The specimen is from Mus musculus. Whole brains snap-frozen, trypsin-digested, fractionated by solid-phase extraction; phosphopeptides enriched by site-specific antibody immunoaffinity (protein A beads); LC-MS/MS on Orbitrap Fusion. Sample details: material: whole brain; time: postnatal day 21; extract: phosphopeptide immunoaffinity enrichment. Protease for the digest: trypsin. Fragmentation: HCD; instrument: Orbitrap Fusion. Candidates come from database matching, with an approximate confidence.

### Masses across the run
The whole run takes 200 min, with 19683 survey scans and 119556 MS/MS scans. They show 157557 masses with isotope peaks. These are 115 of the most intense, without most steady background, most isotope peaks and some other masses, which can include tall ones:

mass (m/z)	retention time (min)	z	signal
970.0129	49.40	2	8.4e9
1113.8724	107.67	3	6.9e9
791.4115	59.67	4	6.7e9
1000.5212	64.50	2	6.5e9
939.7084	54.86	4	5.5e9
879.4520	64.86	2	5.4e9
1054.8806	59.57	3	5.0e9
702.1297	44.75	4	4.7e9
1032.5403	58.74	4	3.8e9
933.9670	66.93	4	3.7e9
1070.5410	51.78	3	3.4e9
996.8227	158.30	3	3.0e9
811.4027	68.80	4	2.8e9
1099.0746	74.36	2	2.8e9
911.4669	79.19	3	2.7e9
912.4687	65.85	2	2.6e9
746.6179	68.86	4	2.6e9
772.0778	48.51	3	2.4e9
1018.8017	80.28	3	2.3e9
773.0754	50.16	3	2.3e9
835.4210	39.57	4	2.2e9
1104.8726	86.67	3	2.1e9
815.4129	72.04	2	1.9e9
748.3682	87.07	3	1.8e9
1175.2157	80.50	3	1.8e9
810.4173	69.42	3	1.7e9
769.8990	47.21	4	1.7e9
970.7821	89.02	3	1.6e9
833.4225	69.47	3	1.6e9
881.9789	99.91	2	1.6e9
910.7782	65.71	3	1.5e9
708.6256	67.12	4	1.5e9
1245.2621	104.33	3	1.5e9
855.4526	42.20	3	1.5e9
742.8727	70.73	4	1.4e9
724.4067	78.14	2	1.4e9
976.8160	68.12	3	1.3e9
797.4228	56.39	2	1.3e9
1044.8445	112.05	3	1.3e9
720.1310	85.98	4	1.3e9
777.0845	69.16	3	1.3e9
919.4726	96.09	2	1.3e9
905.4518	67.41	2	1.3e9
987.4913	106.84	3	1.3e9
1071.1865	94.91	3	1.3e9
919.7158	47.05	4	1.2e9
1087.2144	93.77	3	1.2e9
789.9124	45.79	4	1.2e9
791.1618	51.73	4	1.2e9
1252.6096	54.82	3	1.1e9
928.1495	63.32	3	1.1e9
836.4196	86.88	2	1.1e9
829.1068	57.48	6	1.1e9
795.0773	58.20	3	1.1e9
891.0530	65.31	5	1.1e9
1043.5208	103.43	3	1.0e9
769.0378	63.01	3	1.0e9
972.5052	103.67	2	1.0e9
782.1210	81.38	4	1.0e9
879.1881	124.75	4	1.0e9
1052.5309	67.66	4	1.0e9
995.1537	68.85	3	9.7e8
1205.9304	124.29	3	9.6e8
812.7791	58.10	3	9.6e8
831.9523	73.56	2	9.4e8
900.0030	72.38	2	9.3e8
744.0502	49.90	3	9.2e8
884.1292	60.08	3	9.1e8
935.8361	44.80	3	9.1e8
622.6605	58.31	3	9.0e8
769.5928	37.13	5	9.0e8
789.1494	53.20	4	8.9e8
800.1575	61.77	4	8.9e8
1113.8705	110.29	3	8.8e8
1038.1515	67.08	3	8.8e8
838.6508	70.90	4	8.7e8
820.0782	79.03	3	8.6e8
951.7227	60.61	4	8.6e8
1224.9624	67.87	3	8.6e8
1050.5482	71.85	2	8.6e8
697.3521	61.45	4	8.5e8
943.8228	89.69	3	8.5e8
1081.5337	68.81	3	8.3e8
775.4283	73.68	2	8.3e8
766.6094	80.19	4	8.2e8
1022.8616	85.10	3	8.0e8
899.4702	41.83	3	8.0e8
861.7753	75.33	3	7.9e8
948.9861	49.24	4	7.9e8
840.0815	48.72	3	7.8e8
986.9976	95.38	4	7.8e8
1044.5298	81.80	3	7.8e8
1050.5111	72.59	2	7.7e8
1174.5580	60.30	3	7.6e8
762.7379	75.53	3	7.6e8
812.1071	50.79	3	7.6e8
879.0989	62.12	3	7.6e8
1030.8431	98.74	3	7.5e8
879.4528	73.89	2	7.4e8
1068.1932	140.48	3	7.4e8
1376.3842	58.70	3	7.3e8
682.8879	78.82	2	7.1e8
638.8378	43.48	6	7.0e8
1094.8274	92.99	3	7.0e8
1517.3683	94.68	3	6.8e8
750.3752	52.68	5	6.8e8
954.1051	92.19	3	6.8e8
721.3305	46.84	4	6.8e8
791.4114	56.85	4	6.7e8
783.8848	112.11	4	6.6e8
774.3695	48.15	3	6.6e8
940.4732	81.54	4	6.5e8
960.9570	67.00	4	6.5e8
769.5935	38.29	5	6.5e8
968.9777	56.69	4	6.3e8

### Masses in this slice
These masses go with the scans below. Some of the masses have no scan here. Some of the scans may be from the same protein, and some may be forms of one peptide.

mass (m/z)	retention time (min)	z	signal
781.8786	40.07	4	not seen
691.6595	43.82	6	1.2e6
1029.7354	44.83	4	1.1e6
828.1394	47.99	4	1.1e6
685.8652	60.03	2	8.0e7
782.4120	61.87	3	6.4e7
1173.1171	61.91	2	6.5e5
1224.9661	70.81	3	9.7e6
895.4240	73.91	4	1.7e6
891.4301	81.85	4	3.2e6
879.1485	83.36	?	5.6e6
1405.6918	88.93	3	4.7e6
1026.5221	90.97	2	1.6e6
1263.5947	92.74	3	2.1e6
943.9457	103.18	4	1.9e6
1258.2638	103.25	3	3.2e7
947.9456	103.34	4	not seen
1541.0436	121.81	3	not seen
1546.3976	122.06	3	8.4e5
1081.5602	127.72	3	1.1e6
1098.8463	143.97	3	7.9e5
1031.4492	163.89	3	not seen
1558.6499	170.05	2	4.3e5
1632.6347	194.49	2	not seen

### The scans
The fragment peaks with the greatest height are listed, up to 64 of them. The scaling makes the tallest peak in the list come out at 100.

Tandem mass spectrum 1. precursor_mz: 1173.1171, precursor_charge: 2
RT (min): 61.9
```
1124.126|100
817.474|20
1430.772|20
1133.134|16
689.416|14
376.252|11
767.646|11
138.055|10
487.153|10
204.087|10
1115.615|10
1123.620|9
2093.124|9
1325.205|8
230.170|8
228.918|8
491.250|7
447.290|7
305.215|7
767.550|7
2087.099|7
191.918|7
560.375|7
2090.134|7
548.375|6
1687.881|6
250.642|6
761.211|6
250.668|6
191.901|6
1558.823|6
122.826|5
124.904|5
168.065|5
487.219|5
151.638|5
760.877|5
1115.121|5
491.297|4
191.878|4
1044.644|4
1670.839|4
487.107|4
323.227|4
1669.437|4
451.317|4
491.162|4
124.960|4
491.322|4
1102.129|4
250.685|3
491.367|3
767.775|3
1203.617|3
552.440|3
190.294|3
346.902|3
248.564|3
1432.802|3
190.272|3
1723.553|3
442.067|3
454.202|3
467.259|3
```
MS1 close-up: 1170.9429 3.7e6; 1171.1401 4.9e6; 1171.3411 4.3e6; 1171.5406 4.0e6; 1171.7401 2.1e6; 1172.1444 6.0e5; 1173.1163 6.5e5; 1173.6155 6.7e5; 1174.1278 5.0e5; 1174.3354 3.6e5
Annotation: {"1124.126": "precursor-H3PO4^2+", "817.474": "b5", "1430.772": "y10-H3PO4", "689.416": "b4", "376.252": "b1", "447.290": "b2", "305.215": "cleaved tag", "560.375": "b3", "548.375": "y2", "1687.881": "y12-H3PO4", "1558.823": "y11-H3PO4", "1044.644": "y7-H3PO4", "451.317": "y1", "1203.617": "b8"}
Candidate peptides:
1. [+304.2071]-AALEQPC[+57.0215]EGS[+79.9663]LTRPK[+304.2071] [weak]
2. [+304.2071]-AALEQPC[+57.0215]EGSLT[+79.9663]RPK[+304.2071] [weak]
The site of the modification is ambiguous.

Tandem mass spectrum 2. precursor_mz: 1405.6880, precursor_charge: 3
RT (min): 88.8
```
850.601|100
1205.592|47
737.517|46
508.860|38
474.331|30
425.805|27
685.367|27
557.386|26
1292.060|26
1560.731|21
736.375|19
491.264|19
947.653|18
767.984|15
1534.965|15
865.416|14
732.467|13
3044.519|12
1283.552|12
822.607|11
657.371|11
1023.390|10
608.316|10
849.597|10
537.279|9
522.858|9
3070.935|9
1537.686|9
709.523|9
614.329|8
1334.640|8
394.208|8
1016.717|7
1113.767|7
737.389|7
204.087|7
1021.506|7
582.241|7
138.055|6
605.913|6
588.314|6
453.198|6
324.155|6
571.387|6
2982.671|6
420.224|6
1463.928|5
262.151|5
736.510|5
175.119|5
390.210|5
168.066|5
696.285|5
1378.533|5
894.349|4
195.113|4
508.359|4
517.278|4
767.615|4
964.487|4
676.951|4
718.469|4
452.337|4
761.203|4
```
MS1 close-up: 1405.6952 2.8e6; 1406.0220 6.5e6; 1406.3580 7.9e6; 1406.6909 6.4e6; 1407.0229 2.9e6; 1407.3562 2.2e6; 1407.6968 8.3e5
Annotation: {"850.601": "b2", "1205.592": "y12", "737.517": "b1", "474.331": "b3^2+", "425.805": "b2^2+", "1292.060": "y24-H3PO4^2+", "1560.731": "y15", "736.375": "y7", "491.264": "int PPPQA", "947.653": "b3", "767.984": "b9^2+", "1534.965": "b9", "865.416": "y8", "732.467": "b8^2+", "822.607": "a2", "608.316": "y5", "537.279": "y4", "522.858": "b4^2+", "709.523": "a1", "614.329": "int PPPPPQ", "1334.640": "y13", "394.208": "int PPQA", "1021.506": "y10", "582.241": "int PPEEE", "588.314": "int PPPPQA", "453.198": "int PPEE", "324.155": "int PPE", "571.387": "b5^2+", "420.224": "int PPPQ", "1463.928": "b8", "262.151": "y2", "175.119": "y1", "390.210": "y3", "696.285": "int PPEEEN", "195.113": "int PP", "517.278": "int PPPPQ", "964.487": "y9"}
Candidate peptides:
1. [+304.2071]-K[+304.2071]LPPPPPQAPPEEENES[+79.9663]EPEEPSGVEGAAFQSR [very strong]

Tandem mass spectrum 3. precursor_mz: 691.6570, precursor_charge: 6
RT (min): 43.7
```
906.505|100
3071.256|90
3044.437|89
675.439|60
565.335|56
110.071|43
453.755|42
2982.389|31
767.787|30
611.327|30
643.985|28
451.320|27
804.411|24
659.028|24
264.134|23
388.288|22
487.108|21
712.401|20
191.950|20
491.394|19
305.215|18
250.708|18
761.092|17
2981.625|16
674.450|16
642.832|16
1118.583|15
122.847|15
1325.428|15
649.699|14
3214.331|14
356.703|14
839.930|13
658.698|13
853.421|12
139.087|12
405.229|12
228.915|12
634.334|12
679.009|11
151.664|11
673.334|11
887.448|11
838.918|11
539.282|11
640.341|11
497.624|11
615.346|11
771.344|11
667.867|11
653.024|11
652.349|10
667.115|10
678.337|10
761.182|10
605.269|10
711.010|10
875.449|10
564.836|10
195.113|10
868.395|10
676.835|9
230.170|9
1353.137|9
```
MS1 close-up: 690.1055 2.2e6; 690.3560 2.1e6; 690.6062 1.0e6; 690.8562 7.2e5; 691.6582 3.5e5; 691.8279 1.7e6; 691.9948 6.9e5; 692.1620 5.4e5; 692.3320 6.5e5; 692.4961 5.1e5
Annotation: {"906.505": "y8", "565.335": "b5-H3PO4^2+", "110.071": "immonium H", "453.755": "y8^2+", "643.985": "b13^3+", "804.411": "y15^2+", "712.401": "y6", "305.215": "cleaved tag", "1118.583": "y10", "356.703": "y6^2+", "405.229": "y7^2+", "887.448": "y17-H3PO4^2+", "838.918": "y16-H3PO4^2+", "539.282": "b9^3+", "615.346": "y5", "605.269": "int PSAHPD"}
Candidate peptides:
1. [+304.2071]-HEGK[+304.2071]S[+79.9663]PPGHGAADSC[+57.0215]PPS[+79.9663]PPSAHPDPPPPTELR [strong]

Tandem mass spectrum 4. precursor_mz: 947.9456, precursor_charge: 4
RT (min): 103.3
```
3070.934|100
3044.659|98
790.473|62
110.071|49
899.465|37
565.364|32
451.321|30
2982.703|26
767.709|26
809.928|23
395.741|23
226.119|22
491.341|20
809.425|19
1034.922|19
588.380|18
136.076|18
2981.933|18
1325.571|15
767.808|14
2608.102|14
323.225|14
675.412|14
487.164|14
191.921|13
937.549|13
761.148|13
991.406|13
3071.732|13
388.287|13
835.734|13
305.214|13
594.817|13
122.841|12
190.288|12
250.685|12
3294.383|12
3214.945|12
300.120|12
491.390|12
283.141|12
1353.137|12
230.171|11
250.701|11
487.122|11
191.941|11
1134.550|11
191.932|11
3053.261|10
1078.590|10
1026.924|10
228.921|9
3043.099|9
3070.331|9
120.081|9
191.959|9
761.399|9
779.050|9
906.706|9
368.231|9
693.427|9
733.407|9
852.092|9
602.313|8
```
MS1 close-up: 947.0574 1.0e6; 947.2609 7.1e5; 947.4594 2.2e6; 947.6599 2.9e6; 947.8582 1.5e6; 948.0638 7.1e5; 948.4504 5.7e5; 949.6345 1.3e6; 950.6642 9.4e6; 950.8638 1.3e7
Annotation: {"790.473": "y5", "110.071": "immonium H", "565.364": "y3", "451.321": "y1", "395.741": "y5^2+", "675.412": "y4-H2O", "937.549": "y6", "991.406": "b14^2+", "305.214": "cleaved tag", "283.141": "int PQG", "1026.924": "b15^2+", "120.081": "immonium F", "693.427": "y4", "733.407": "b4"}
Candidate peptides:
1. [+304.2071]-GELEHS[+79.9663]QQEEDGEEAM[+15.9949]VGTPQGLFPQGGK[+304.2071] [strong]

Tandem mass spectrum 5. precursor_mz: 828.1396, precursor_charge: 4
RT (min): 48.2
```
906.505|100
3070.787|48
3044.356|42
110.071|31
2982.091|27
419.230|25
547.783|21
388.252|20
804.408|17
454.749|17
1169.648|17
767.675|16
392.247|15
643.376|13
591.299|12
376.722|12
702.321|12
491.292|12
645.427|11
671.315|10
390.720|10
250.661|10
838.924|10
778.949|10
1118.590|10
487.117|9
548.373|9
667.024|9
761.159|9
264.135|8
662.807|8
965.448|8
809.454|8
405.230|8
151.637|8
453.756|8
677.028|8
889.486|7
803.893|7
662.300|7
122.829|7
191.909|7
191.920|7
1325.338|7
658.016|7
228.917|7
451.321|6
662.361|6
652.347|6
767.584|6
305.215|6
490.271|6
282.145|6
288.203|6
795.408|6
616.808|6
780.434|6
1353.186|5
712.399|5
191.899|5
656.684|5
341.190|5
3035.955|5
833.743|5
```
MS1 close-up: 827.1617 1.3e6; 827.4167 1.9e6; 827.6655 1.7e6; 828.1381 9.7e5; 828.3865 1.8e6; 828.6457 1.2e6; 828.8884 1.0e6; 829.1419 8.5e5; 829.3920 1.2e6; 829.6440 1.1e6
Compared with scan 3, the neutral mass is about 835.37 Da lighter. Shared peaks include that scan's y6, y7^2+, y8, y8^2+, y10 and y15^2+.
Annotation: {"906.505": "y8", "110.071": "immonium H", "419.230": "b6^2+", "547.783": "b9^2+", "804.408": "y15^2+", "454.749": "b7^2+", "392.247": "b1", "643.376": "b4", "591.299": "b10^2+", "671.315": "b11^2+", "390.720": "b5^2+", "838.924": "y16-H3PO4^2+", "1118.590": "y10", "264.135": "int PPS-H2O", "809.454": "y7", "405.230": "y7^2+", "453.756": "y8^2+", "889.486": "y8-NH3", "305.215": "cleaved tag", "490.271": "b8^2+", "282.145": "int PPS", "288.203": "y2", "795.408": "y15-H2O^2+", "780.434": "b5", "712.399": "y6"}
Candidate peptides:
1. [+304.2071]-SPPGHGAADSC[+57.0215]PPS[+79.9663]PPSAHPDPPPPTELR [strong]
2. [+304.2071]-SPPGHGAADSC[+57.0215]PPSPPS[+79.9663]AHPDPPPPTELR [very weak]
The site of the modification is ambiguous.

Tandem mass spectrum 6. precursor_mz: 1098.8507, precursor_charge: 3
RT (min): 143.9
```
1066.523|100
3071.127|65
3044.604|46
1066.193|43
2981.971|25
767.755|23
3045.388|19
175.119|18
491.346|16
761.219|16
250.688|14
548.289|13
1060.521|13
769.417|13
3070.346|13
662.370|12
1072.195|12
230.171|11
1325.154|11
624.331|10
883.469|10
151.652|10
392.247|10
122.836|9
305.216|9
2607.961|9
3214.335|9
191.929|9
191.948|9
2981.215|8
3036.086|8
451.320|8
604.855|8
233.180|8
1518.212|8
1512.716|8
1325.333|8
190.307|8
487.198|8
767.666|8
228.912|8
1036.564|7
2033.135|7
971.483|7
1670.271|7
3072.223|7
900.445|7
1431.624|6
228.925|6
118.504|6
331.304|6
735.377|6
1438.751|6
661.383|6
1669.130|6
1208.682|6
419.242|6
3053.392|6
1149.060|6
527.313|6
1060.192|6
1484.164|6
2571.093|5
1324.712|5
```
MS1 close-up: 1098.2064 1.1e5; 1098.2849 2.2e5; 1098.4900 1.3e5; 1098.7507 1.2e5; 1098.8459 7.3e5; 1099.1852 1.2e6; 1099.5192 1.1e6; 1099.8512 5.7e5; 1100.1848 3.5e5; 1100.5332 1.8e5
Annotation: {"1066.523": "precursor-H3PO4^3+ M+1", "1066.193": "precursor-H3PO4^3+", "175.119": "y1", "548.289": "y4", "769.417": "y10^2+", "662.370": "y8^2+", "1325.154": "b18-H3PO4^2+", "624.331": "b3-H3PO4", "883.469": "y12^2+", "392.247": "b1", "305.216": "cleaved tag", "604.855": "y7^2+", "971.483": "b6-H3PO4", "900.445": "b5-H3PO4", "1431.624": "b10-H3PO4", "1438.751": "y9", "1208.682": "y7", "419.242": "y3", "1149.060": "y17^2+", "527.313": "a2"}
Candidate peptides:
1. [+304.2071]-SYS[+79.9663]FEASEEDLDVDDK[+304.2071]VEELMR [strong]

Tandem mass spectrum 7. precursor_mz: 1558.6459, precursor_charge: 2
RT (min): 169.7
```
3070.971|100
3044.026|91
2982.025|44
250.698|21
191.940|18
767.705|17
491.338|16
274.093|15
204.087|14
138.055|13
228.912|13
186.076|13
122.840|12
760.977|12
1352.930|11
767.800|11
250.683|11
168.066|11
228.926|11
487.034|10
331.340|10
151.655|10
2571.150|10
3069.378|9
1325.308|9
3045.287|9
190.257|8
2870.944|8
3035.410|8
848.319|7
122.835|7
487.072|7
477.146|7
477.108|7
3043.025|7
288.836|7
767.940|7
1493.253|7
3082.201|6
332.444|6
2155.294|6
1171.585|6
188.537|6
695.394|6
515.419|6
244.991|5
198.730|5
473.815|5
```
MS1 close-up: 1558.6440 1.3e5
Annotation: no ion series assigned
Candidate peptides: none found

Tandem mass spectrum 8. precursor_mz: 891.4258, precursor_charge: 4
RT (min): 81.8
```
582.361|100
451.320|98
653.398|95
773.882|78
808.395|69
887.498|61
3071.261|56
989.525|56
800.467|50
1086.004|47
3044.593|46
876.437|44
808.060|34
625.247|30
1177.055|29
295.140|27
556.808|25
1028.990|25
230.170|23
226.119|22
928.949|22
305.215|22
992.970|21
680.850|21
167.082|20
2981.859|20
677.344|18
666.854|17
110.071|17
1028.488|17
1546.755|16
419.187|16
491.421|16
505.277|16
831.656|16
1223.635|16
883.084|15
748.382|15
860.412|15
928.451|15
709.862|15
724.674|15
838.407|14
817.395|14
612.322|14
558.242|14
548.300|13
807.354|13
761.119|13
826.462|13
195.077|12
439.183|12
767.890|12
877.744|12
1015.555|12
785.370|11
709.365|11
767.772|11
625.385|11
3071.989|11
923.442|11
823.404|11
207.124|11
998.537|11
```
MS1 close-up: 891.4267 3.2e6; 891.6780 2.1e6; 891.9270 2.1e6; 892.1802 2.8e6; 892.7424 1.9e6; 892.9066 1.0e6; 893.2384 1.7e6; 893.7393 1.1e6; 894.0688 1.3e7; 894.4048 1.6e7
Annotation: {"582.361": "y2", "451.320": "y1", "653.398": "y3", "773.882": "b11^2+", "887.498": "y5", "989.525": "b6", "800.467": "y4", "1086.004": "b17^2+", "876.437": "b5", "625.247": "int PPDEAD", "1177.055": "b19-H3PO4^2+", "556.808": "y7^2+", "1028.990": "b16^2+ M+1", "226.119": "int PQ", "928.949": "b14^2+ M+1", "305.215": "cleaved tag", "992.970": "b15^2+", "680.850": "b9^2+", "677.344": "b3", "110.071": "immonium H", "1028.488": "b16^2+", "1546.755": "b11", "1223.635": "b8", "748.382": "b4", "928.451": "b14^2+", "709.862": "b10^2+ M+1", "612.322": "b8^2+", "558.242": "int PHHGE", "548.300": "b2", "439.183": "int EPPD", "1015.555": "y6", "709.365": "b10^2+", "998.537": "y6-NH3"}
Candidate peptides:
1. [+304.2071]-ENEAQLPHHGEPPDEADLS[+79.9663]PQSFAMK[+304.2071] [very strong]

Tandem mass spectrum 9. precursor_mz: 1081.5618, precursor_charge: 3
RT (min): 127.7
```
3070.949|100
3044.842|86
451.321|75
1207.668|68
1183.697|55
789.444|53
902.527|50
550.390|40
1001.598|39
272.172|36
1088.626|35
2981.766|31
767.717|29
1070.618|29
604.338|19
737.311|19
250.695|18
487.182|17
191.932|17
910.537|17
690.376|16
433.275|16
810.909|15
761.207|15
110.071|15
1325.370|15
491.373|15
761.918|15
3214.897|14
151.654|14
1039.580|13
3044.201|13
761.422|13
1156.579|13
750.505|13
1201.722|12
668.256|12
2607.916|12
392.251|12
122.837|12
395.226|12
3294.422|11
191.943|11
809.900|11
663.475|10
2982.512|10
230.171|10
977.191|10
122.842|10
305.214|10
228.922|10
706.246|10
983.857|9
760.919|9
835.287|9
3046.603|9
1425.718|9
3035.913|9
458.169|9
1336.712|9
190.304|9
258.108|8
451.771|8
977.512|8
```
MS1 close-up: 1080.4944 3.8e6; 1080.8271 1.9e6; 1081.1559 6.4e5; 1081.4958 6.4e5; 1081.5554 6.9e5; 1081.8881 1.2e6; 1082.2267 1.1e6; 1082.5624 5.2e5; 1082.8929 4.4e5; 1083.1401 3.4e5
Annotation: {"451.321": "y1", "1207.668": "y8", "1183.697": "b8-H2O", "789.444": "b4", "902.527": "b5", "550.390": "y2", "1001.598": "b6", "1088.626": "b7", "1070.618": "b7-H2O", "604.338": "y8^2+", "910.537": "y5", "690.376": "b3", "433.275": "b1", "1039.580": "y6", "750.505": "y4", "1201.722": "b8", "663.475": "y3", "305.214": "cleaved tag", "706.246": "int PS[+79.9663]PSEQ", "458.169": "int PAEC[+57.0215]", "1336.712": "y9", "258.108": "int QE"}
Candidate peptides:
1. [+304.2071]-QQEVLVSLPS[+79.9663]PSEQEPAEC[+57.0215]SLVK[+304.2071] [moderate]
2. [+304.2071]-QQEVLVSLPSPS[+79.9663]EQEPAEC[+57.0215]SLVK[+304.2071] [very weak]
The site of the modification is ambiguous.

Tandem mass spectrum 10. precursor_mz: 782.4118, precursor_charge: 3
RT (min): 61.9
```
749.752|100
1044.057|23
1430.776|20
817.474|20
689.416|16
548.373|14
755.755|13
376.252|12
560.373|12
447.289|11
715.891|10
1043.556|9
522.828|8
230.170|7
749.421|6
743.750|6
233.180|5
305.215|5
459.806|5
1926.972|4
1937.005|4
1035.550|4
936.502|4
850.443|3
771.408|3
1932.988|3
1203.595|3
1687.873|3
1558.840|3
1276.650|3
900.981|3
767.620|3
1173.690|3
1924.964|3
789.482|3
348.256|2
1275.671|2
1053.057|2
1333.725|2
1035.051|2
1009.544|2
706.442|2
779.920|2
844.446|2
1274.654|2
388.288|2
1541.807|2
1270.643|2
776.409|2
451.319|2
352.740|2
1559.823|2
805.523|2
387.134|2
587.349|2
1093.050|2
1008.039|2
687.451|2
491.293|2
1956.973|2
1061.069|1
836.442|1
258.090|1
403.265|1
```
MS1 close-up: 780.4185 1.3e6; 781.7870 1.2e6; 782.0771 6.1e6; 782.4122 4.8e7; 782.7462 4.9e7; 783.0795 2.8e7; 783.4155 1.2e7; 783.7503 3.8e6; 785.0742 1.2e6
Annotation: {"749.752": "precursor-H3PO4^3+", "1430.776": "y10-H3PO4", "817.474": "b5", "689.416": "b4", "548.373": "y2", "376.252": "b1", "560.373": "b3", "447.289": "b2", "715.891": "y10-H3PO4^2+", "522.828": "y7-H3PO4^2+", "305.215": "cleaved tag", "459.806": "y5^2+", "936.502": "y14-H3PO4^2+", "850.443": "b13-H3PO4^2+", "1203.595": "b8", "1687.873": "y12-H3PO4", "1558.840": "y11-H3PO4", "900.981": "y13-H3PO4^2+", "1173.690": "y8-H3PO4", "789.482": "a5", "348.256": "a1", "1333.725": "y9-H3PO4", "779.920": "y11-H3PO4^2+", "844.446": "y12-H3PO4^2+", "776.409": "precursor-H2O^3+", "451.319": "y1", "352.740": "y3^2+", "805.523": "y4", "387.134": "int PC[+57.0215]E", "587.349": "y8-H3PO4^2+", "687.451": "y3-NH3", "258.090": "int PC[+57.0215]", "403.265": "y4^2+"}
Candidate peptides:
1. [+304.2071]-AALEQPC[+57.0215]EGS[+79.9663]LTRPK[+304.2071] [very strong]

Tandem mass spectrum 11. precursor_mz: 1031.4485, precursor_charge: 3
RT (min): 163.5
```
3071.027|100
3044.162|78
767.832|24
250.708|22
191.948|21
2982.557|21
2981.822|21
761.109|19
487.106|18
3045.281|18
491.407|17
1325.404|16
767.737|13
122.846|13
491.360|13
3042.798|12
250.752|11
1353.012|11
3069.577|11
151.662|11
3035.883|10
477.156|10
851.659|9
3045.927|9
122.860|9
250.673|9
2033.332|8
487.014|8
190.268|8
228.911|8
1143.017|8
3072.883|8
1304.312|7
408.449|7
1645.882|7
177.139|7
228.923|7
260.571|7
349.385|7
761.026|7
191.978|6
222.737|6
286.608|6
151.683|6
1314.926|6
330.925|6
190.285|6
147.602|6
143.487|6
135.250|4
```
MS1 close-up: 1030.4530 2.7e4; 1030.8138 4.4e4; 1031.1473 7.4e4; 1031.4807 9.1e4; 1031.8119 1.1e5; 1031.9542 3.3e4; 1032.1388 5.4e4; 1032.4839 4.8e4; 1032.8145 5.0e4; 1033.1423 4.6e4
Annotation: no ion series assigned
Candidate peptides: none found

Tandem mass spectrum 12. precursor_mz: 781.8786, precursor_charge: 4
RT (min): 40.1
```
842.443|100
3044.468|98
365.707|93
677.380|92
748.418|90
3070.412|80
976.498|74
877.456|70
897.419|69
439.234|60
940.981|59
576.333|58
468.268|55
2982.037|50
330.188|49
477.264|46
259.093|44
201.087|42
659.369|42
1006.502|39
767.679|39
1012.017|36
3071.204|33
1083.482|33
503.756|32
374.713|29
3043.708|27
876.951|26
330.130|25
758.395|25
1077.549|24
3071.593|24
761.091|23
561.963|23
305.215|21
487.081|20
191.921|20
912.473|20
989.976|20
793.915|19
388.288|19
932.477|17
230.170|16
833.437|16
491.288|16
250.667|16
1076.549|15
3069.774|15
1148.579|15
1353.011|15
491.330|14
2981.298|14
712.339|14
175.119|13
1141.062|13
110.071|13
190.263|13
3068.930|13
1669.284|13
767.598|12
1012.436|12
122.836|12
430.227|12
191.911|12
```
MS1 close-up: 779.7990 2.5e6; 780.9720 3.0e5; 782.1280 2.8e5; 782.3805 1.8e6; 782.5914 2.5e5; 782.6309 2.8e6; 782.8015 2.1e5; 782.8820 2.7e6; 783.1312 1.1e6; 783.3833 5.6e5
Annotation: {"677.380": "b4", "748.418": "b5", "877.456": "b6", "576.333": "b3", "468.268": "y4", "477.264": "b2", "659.369": "b4-H2O", "1006.502": "b7", "330.130": "int AEE", "1077.549": "b8", "305.215": "cleaved tag", "1148.579": "b9", "175.119": "y1", "110.071": "immonium H"}
Candidate peptides:
1. [+304.2071]-GDVTAEEAAGAS[+79.9663]PAK[+304.2071]ANGQENGHVR [strong]

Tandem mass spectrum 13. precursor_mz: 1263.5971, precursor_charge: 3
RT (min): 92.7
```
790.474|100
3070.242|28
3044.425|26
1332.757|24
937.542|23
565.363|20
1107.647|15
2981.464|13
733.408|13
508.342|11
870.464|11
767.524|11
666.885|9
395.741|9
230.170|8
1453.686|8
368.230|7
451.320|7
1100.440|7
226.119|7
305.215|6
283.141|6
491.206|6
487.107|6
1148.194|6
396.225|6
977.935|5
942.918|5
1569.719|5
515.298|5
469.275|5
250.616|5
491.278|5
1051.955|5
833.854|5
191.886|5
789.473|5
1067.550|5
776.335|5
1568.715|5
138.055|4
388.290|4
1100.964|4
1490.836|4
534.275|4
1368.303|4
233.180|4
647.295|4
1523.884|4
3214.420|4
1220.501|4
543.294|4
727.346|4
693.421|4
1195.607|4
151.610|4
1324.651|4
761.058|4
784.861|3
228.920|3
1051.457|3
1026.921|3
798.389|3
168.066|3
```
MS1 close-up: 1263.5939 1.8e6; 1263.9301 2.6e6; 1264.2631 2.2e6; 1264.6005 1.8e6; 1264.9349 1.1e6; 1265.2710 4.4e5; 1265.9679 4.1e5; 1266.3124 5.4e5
The same neutral mass as scan 4, at another charge, but 11 min earlier. Shared peaks include that scan's b4, b15^2+, y1, y3, y4, y5, y5^2+ and y6.
Annotation: {"790.474": "y5", "1332.757": "y10", "937.542": "y6", "565.363": "y3", "1107.647": "y8", "733.408": "b4", "508.342": "y2", "870.464": "b5", "666.885": "y10^2+", "395.741": "y5^2+", "1453.686": "b10-H3PO4", "451.320": "y1", "1100.440": "b16^2+", "226.119": "int PQ", "305.215": "cleaved tag", "283.141": "int PQG", "396.225": "int PQGL", "977.935": "b15-H3PO4^2+", "1569.719": "b11-H3PO4 M+1", "469.275": "y6^2+", "491.278": "b2", "1051.955": "b16-H3PO4^2+ M+1", "833.854": "b11^2+", "1067.550": "b7-H3PO4", "776.335": "b10^2+", "1568.715": "b11-H3PO4", "1490.836": "y12", "534.275": "b7-H3PO4^2+", "647.295": "b8^2+", "1220.501": "b19-NH3^2+", "543.294": "int PQGLF", "727.346": "b10-H3PO4^2+", "693.421": "y4", "1195.607": "b8-H3PO4", "1324.651": "b9-H3PO4", "784.861": "b11-H3PO4^2+", "1051.457": "b16-H3PO4^2+", "1026.921": "b15^2+"}
Candidate peptides:
1. [+304.2071]-GELEHS[+79.9663]QQEEDGEEAM[+15.9949]VGTPQGLFPQGGK[+304.2071] [very strong]

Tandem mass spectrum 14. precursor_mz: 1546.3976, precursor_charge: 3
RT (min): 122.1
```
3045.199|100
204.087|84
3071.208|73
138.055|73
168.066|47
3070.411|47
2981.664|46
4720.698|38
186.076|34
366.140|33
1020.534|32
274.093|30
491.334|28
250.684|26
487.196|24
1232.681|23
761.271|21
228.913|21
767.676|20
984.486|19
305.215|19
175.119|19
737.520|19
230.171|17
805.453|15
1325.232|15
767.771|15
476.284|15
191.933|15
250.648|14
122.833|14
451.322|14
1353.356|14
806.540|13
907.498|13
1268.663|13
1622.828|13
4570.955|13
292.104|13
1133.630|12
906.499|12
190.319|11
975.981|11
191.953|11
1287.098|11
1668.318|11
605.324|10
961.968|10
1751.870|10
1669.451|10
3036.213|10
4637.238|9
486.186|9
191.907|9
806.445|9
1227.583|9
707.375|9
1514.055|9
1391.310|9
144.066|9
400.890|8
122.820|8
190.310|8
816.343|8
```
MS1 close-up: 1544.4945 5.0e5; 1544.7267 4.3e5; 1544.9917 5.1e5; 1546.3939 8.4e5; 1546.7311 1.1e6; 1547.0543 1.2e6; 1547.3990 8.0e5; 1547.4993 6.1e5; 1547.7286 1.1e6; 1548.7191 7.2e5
Annotation: {"1020.534": "y9", "1232.681": "y11", "984.486": "b13-H3PO4^2+", "305.215": "cleaved tag", "175.119": "y1", "737.520": "b1", "805.453": "y7", "476.284": "y4", "806.540": "b2-H3PO4", "907.498": "y8 M+1", "1622.828": "y15", "1133.630": "y10", "906.499": "y8", "605.324": "y5", "961.968": "y18-NH3^2+", "1751.870": "y16"}
Candidate peptides:
1. [+304.2071]-K[+304.2071]S[+79.9663]M[+15.9949]SEDAGPQESNPSADDFTSESTSDVLNTSLETVTR [weak]
2. [+304.2071]-K[+304.2071]SM[+15.9949]SEDAGPQES[+79.9663]NPSADDFTSESTSDVLNTSLETVTR [very weak]
3. [+304.2071]-K[+304.2071]SM[+15.9949]S[+79.9663]EDAGPQESNPSADDFTSESTSDVLNTSLETVTR [very weak]
The site of the modification is ambiguous.

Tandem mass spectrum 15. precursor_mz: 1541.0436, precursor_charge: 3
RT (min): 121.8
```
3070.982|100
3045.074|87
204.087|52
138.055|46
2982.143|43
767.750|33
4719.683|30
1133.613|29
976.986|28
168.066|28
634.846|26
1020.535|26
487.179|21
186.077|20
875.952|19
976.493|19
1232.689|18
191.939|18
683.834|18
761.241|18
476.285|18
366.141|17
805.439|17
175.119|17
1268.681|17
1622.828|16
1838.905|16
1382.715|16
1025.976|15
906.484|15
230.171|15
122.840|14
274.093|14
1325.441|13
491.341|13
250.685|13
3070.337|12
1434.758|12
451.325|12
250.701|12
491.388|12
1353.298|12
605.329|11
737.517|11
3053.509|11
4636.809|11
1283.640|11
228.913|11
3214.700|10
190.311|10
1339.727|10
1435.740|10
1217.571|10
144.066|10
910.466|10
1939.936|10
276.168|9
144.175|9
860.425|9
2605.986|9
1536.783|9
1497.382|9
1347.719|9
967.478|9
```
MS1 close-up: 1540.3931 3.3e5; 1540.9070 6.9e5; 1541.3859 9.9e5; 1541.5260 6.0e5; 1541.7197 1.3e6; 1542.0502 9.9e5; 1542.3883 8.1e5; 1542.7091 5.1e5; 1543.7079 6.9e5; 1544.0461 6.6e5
Annotation: {"1133.613": "y10", "976.986": "b13-H3PO4^2+ M+1", "634.846": "b6-H3PO4^2+", "1020.535": "y9", "875.952": "b11-H3PO4^2+", "976.493": "b13-H3PO4^2+", "1232.689": "y11", "683.834": "b6^2+", "476.285": "y4", "805.439": "y7", "175.119": "y1", "1268.681": "b6-H3PO4", "1622.828": "y15", "1838.905": "y17", "906.484": "y8", "1434.758": "y13", "605.329": "y5", "737.517": "b1", "1339.727": "b7-H3PO4", "1939.936": "y18", "276.168": "y2", "860.425": "b10^2+", "1347.719": "y12"}
Candidate peptides:
1. [+304.2071]-K[+304.2071]SMS[+79.9663]EDAGPQESNPSADDFTSESTSDVLNTSLETVTR [moderate]
2. [+304.2071]-K[+304.2071]S[+79.9663]MSEDAGPQESNPSADDFTSESTSDVLNTSLETVTR [very weak]
The site of the modification is ambiguous.

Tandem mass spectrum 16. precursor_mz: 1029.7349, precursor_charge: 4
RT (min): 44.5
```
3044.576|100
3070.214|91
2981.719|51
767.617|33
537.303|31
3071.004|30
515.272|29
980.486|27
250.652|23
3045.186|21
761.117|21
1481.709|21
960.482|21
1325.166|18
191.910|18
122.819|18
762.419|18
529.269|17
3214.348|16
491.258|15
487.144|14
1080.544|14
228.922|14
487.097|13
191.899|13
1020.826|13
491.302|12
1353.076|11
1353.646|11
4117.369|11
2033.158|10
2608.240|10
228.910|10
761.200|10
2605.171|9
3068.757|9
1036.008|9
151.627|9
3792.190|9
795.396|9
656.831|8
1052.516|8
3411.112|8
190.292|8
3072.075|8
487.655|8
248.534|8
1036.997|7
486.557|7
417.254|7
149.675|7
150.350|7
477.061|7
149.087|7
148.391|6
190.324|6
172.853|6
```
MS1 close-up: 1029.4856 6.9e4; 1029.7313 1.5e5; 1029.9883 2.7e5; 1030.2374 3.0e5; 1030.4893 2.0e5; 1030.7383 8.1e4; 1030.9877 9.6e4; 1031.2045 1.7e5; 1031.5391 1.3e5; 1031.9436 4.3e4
Annotation: {"537.303": "b2", "980.486": "y19^2+", "960.482": "b6-H3PO4", "762.419": "b4", "1353.646": "y13", "1036.008": "y20-NH3^2+", "795.396": "y15^2+", "1052.516": "y10"}
Candidate peptides:
1. [+304.2071]-MTPQES[+79.9663]PPASSSSSQAAQPVSSHVETASQGHVGSQPR [weak]

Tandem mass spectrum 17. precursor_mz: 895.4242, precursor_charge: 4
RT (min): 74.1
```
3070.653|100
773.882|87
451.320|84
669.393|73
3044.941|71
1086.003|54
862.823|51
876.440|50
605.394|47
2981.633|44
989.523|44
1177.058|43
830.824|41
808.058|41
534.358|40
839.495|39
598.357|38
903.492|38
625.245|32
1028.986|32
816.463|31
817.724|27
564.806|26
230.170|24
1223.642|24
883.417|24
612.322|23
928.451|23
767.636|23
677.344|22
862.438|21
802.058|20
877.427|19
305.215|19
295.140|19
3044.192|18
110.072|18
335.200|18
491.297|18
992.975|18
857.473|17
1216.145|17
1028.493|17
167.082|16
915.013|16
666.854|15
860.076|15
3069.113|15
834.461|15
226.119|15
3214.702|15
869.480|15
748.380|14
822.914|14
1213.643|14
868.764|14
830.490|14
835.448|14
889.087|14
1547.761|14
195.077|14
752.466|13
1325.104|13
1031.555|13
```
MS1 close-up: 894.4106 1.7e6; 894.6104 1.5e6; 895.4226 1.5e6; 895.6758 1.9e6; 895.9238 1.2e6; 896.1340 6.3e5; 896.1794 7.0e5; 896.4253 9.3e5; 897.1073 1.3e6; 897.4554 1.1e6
Compared with scan 8, this peptide measures about 15.99 Da heavier. The peaks in common include that scan's b8, b8^2+, b11^2+, b14^2+, b15^2+, b16^2+, b17^2+ and y1. Moved by the same mass: that scan's y2 to 598.357, y3 to 669.393, y4 to 816.463, y5 to 903.492, y6 to 1031.555.
Annotation: {"773.882": "b11^2+", "451.320": "y1", "669.393": "y3", "1086.003": "b17^2+", "876.440": "b5", "605.394": "y3-CH4SO", "989.523": "b6", "1177.058": "b19-H3PO4^2+", "534.358": "y2-CH4SO", "839.495": "y5-CH4SO", "598.357": "y2", "903.492": "y5", "625.245": "int PPDEAD", "816.463": "y4", "564.806": "y7^2+", "1223.642": "b8", "612.322": "b8^2+", "928.451": "b14^2+", "677.344": "b3", "305.215": "cleaved tag", "110.072": "immonium H", "335.200": "y3^2+", "992.975": "b15^2+", "1028.493": "b16^2+", "226.119": "int PQ", "748.380": "b4", "752.466": "y4-CH4SO", "1031.555": "y6"}
Candidate peptides:
1. [+304.2071]-ENEAQLPHHGEPPDEADLS[+79.9663]PQSFAM[+15.9949]K[+304.2071] [very strong]

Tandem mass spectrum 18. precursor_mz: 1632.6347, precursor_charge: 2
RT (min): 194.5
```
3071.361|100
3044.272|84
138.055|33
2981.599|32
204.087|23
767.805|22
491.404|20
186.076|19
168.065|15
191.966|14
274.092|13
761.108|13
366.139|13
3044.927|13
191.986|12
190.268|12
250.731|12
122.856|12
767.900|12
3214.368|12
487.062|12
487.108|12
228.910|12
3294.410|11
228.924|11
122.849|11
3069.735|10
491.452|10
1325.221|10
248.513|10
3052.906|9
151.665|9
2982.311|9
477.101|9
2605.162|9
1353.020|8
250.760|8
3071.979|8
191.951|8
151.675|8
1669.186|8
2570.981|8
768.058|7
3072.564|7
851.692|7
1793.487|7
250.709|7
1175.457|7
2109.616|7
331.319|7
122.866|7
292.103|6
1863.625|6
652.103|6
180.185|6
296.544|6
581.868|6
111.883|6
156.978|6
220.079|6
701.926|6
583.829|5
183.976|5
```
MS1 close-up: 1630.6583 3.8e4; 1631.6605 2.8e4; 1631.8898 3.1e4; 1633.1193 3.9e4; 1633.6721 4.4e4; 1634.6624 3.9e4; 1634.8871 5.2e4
Annotation: no ion series assigned
Candidate peptides: no reliable match

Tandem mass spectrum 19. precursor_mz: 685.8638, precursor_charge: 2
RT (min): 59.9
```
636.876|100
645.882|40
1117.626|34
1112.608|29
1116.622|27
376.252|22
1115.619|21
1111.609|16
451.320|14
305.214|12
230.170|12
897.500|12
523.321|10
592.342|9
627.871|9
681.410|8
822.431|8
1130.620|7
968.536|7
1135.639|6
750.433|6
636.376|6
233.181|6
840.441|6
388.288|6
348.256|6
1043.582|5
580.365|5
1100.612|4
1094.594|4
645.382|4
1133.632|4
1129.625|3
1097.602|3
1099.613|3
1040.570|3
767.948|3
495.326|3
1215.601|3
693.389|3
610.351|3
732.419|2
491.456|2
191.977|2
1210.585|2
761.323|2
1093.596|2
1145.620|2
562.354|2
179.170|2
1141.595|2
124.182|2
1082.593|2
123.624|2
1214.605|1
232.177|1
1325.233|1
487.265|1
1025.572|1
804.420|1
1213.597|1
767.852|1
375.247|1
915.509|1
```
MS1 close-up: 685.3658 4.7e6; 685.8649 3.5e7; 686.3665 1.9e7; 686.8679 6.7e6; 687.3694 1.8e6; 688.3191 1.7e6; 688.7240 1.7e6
Annotation: {"376.252": "b1", "305.214": "cleaved tag", "523.321": "b2", "592.342": "b3-H2O", "822.431": "b5-H2O", "840.441": "b5", "348.256": "a1", "495.326": "a2", "693.389": "b4-H2O", "610.351": "b3"}
Candidate peptides:
1. [+304.2071]-AFSTEVQER [weak]

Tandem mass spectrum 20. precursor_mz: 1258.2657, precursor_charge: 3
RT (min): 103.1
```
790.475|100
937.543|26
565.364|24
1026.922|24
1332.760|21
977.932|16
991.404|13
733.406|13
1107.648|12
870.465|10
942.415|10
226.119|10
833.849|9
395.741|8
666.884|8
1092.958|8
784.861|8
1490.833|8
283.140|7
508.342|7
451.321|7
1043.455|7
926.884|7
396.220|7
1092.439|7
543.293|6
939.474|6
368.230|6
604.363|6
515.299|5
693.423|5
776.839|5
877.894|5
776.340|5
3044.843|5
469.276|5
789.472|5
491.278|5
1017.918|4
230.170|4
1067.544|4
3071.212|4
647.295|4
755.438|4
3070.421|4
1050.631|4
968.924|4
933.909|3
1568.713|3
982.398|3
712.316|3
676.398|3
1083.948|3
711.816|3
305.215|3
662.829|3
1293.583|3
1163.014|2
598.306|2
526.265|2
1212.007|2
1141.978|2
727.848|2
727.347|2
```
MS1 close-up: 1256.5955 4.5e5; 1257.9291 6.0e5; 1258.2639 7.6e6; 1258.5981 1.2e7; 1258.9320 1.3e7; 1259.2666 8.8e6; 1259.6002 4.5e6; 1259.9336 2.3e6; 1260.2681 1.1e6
Against scan 4, the neutral mass is about 15.98 Da lighter. Recurring here: scan 4's b14^2+, b15^2+, y1, y3, y4, y5, y5^2+ and y6.
Annotation: {"790.475": "y5", "937.543": "y6", "565.364": "y3", "1026.922": "b15^2+", "1332.760": "y10", "977.932": "b15-H3PO4^2+", "991.404": "b14^2+", "733.406": "b4", "1107.648": "y8", "870.465": "b5", "942.415": "b14-H3PO4^2+", "226.119": "int PQ", "833.849": "b11^2+", "395.741": "y5^2+", "666.884": "y10^2+", "784.861": "b11-H3PO4^2+", "1490.833": "y12", "283.140": "int PQG", "508.342": "y2", "451.321": "y1", "1043.455": "b16-H3PO4^2+", "926.884": "b13^2+", "1092.439": "b16^2+", "543.293": "int PQGLF", "604.363": "b3", "693.423": "y4", "776.839": "b10^2+ M+1", "877.894": "b13-H3PO4^2+", "776.340": "b10^2+", "469.276": "y6^2+", "491.278": "b2", "1017.918": "b15-H2O^2+", "1067.544": "b7-H3PO4", "647.295": "b8^2+", "1050.631": "y7", "1568.713": "b11-H3PO4", "982.398": "b14-H2O^2+", "712.316": "b9^2+ M+1", "676.398": "y4-NH3", "711.816": "b9^2+", "305.215": "cleaved tag", "662.829": "b9-H3PO4^2+", "1293.583": "b8", "598.306": "b8-H3PO4^2+", "1212.007": "b19-H2O^2+", "1141.978": "b17^2+", "727.848": "b10-H3PO4^2+ M+1", "727.347": "b10-H3PO4^2+"}
Candidate peptides:
1. [+304.2071]-GELEHS[+79.9663]QQEEDGEEAMVGTPQGLFPQGGK[+304.2071] [very strong]

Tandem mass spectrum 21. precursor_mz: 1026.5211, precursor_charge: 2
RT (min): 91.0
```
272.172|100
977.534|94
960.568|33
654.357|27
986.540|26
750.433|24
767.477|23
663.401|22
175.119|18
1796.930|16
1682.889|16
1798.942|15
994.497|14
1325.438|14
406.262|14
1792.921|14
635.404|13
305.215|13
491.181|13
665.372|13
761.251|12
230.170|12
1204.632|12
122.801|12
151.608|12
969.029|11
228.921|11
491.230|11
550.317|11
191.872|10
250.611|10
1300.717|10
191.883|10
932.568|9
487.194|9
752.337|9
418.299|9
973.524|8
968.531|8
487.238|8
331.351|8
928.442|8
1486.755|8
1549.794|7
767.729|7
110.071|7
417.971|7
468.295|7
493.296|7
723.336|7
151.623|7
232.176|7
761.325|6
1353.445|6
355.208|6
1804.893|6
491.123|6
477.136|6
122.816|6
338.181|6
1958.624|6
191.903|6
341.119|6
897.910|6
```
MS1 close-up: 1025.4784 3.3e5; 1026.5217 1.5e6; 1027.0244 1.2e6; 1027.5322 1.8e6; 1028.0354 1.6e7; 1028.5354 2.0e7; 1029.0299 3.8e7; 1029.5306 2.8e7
Annotation: {"272.172": "y2", "977.534": "precursor-H3PO4^2+", "960.568": "b7", "654.357": "y6-H3PO4", "750.433": "b5", "663.401": "b4", "175.119": "y1", "1682.889": "b14-H3PO4", "994.497": "y9-H3PO4", "406.262": "b1", "635.404": "a4", "305.215": "cleaved tag", "1204.632": "y11-H3PO4", "550.317": "b3", "1300.717": "b10", "752.337": "y6", "468.295": "y4-H3PO4", "493.296": "b2", "355.208": "y3-H3PO4"}
Candidate peptides:
1. [+304.2071]-TSGISPLPQDGELT[+79.9663]PR [very strong]

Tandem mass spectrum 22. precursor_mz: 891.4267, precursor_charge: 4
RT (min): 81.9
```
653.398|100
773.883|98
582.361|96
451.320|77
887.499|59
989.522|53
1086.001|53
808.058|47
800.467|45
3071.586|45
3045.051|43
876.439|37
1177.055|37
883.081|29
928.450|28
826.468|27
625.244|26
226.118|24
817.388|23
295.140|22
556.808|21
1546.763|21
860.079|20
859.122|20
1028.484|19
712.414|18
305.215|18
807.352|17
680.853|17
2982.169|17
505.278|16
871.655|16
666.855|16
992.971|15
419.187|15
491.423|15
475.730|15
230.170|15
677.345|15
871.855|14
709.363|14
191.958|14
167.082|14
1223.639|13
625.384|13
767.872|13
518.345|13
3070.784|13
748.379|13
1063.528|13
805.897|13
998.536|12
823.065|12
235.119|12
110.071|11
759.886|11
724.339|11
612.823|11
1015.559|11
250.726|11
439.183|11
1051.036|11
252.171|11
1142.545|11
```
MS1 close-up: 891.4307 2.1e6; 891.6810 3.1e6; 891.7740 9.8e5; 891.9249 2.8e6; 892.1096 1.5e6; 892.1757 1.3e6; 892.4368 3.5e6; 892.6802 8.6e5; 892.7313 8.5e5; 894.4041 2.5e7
Same precursor as scan 8 and at about the same time. The peaks in common include scan 8's b17^2+, y1, y2, y3, y4, y5, y6 and y7^2+.
Annotation: {"653.398": "y3", "773.883": "b11^2+", "582.361": "y2", "451.320": "y1", "887.499": "y5", "989.522": "b6", "1086.001": "b17^2+", "800.467": "y4", "876.439": "b5", "1177.055": "b19-H3PO4^2+", "928.450": "b14^2+", "625.244": "int PPDEAD", "226.118": "int PQ", "556.808": "y7^2+", "1546.763": "b11", "1028.484": "b16^2+", "305.215": "cleaved tag", "680.853": "b9^2+", "992.971": "b15^2+", "677.345": "b3", "709.363": "b10^2+", "1223.639": "b8", "748.379": "b4", "998.536": "y6-NH3", "235.119": "int PH", "110.071": "immonium H", "724.339": "b17^3+", "1015.559": "y6", "439.183": "int EPPD", "1142.545": "b18^2+"}
Candidate peptides:
1. [+304.2071]-ENEAQLPHHGEPPDEADLS[+79.9663]PQSFAMK[+304.2071] [very strong]

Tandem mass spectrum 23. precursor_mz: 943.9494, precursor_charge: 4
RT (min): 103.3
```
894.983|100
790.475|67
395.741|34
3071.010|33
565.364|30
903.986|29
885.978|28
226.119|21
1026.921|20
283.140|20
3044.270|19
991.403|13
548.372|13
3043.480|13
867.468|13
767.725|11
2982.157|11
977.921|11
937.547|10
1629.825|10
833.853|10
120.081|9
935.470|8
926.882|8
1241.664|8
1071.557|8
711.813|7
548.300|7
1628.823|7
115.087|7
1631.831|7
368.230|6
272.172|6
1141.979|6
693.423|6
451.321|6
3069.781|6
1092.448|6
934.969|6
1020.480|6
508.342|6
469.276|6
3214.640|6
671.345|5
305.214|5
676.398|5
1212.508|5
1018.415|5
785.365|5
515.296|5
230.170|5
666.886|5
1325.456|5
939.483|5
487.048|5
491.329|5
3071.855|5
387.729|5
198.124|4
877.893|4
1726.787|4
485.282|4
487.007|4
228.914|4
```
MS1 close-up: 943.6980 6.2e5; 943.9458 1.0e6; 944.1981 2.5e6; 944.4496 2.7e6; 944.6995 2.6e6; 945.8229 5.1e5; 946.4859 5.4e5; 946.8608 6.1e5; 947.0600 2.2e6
Same neutral mass as scan 20, in a different charge state and at about the same time. Shared peaks include that scan's y2, y3, y4, y5, y5^2+, y6, y6^2+ and y10^2+.
Annotation: {"790.475": "y5", "395.741": "y5^2+", "565.364": "y3", "1026.921": "b15^2+", "283.140": "int PQG", "991.403": "b14^2+", "937.547": "y6", "833.853": "b11^2+", "120.081": "immonium F", "926.882": "b13^2+", "711.813": "b9^2+", "1141.979": "b17^2+", "693.423": "y4", "451.321": "y1", "1092.448": "b16^2+", "508.342": "y2", "469.276": "y6^2+", "305.214": "cleaved tag", "676.398": "y4-NH3", "1212.508": "b19-NH3^2+", "1018.415": "b15-NH3^2+", "666.886": "y10^2+", "939.483": "b6-H3PO4", "877.893": "b13-H3PO4^2+"}
Candidate peptides:
1. [+304.2071]-GELEHS[+79.9663]QQEEDGEEAMVGTPQGLFPQGGK[+304.2071] [very strong]

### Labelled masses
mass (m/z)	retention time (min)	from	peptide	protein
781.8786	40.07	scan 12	[+304.2071]-GDVTAEEAAGAS[+79.9663]PAK[+304.2071]ANGQENGHVR	Marcksl1
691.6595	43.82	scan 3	[+304.2071]-HEGK[+304.2071]S[+79.9663]PPGHGAADSC[+57.0215]PPS[+79.9663]PPSAHPDPPPPTELR	Epb41l3
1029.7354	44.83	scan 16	[+304.2071]-MTPQES[+79.9663]PPASSSSSQAAQPVSSHVETASQGHVGSQPR (uncertain)	Xrn1, if the peptide is right
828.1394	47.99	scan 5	[+304.2071]-SPPGHGAADSC[+57.0215]PPS[+79.9663]PPSAHPDPPPPTELR (site uncertain)	Epb41l3
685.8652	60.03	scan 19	[+304.2071]-AFSTEVQER (uncertain)	Arhgef40, if the peptide is right
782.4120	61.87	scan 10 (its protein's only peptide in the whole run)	[+304.2071]-AALEQPC[+57.0215]EGS[+79.9663]LTRPK[+304.2071]	Cplx2 (rests on one peptide)
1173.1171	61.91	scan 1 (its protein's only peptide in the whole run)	[+304.2071]-AALEQPC[+57.0215]EGS[+79.9663]LTRPK[+304.2071] (site uncertain)	Cplx2 (rests on one peptide)
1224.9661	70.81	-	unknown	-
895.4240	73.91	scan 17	[+304.2071]-ENEAQLPHHGEPPDEADLS[+79.9663]PQSFAM[+15.9949]K[+304.2071]	Xrn1
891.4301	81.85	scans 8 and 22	[+304.2071]-ENEAQLPHHGEPPDEADLS[+79.9663]PQSFAMK[+304.2071]	Xrn1
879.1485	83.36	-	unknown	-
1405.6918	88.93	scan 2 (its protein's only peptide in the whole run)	[+304.2071]-K[+304.2071]LPPPPPQAPPEEENES[+79.9663]EPEEPSGVEGAAFQSR	Kdm1a (rests on one peptide)
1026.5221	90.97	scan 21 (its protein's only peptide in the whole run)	[+304.2071]-TSGISPLPQDGELT[+79.9663]PR	Rnf130 (rests on one peptide)
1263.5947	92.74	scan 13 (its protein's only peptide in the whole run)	[+304.2071]-GELEHS[+79.9663]QQEEDGEEAM[+15.9949]VGTPQGLFPQGGK[+304.2071]	Chga (rests on one peptide)
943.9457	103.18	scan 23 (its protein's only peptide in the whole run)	[+304.2071]-GELEHS[+79.9663]QQEEDGEEAMVGTPQGLFPQGGK[+304.2071]	Chga (rests on one peptide)
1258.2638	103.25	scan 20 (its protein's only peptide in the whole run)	[+304.2071]-GELEHS[+79.9663]QQEEDGEEAMVGTPQGLFPQGGK[+304.2071]	Chga (rests on one peptide)
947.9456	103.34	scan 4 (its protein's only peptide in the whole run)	[+304.2071]-GELEHS[+79.9663]QQEEDGEEAM[+15.9949]VGTPQGLFPQGGK[+304.2071]	Chga (rests on one peptide)
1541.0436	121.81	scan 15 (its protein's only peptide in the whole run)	[+304.2071]-K[+304.2071]SMS[+79.9663]EDAGPQESNPSADDFTSESTSDVLNTSLETVTR (site uncertain)	Avl9 (rests on one peptide)
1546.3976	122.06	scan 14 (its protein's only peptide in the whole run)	[+304.2071]-K[+304.2071]S[+79.9663]M[+15.9949]SEDAGPQESNPSADDFTSESTSDVLNTSLETVTR (site uncertain)	Avl9 (rests on one peptide)
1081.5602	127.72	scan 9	[+304.2071]-QQEVLVSLPS[+79.9663]PSEQEPAEC[+57.0215]SLVK[+304.2071] (site uncertain)	Arhgef40
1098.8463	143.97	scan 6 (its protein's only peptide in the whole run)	[+304.2071]-SYS[+79.9663]FEASEEDLDVDDK[+304.2071]VEELMR	Hmbox1 (rests on one peptide)
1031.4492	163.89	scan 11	unknown	-
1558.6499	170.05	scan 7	unknown	-
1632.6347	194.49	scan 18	unknown	-

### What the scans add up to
- Scans 3 and 5: 2 peptides of Isoform 8 of Band 4.1-like protein 3 (Epb41l3, Q9WV92-8). These scans cover residues 507-539 of its 1052 residues.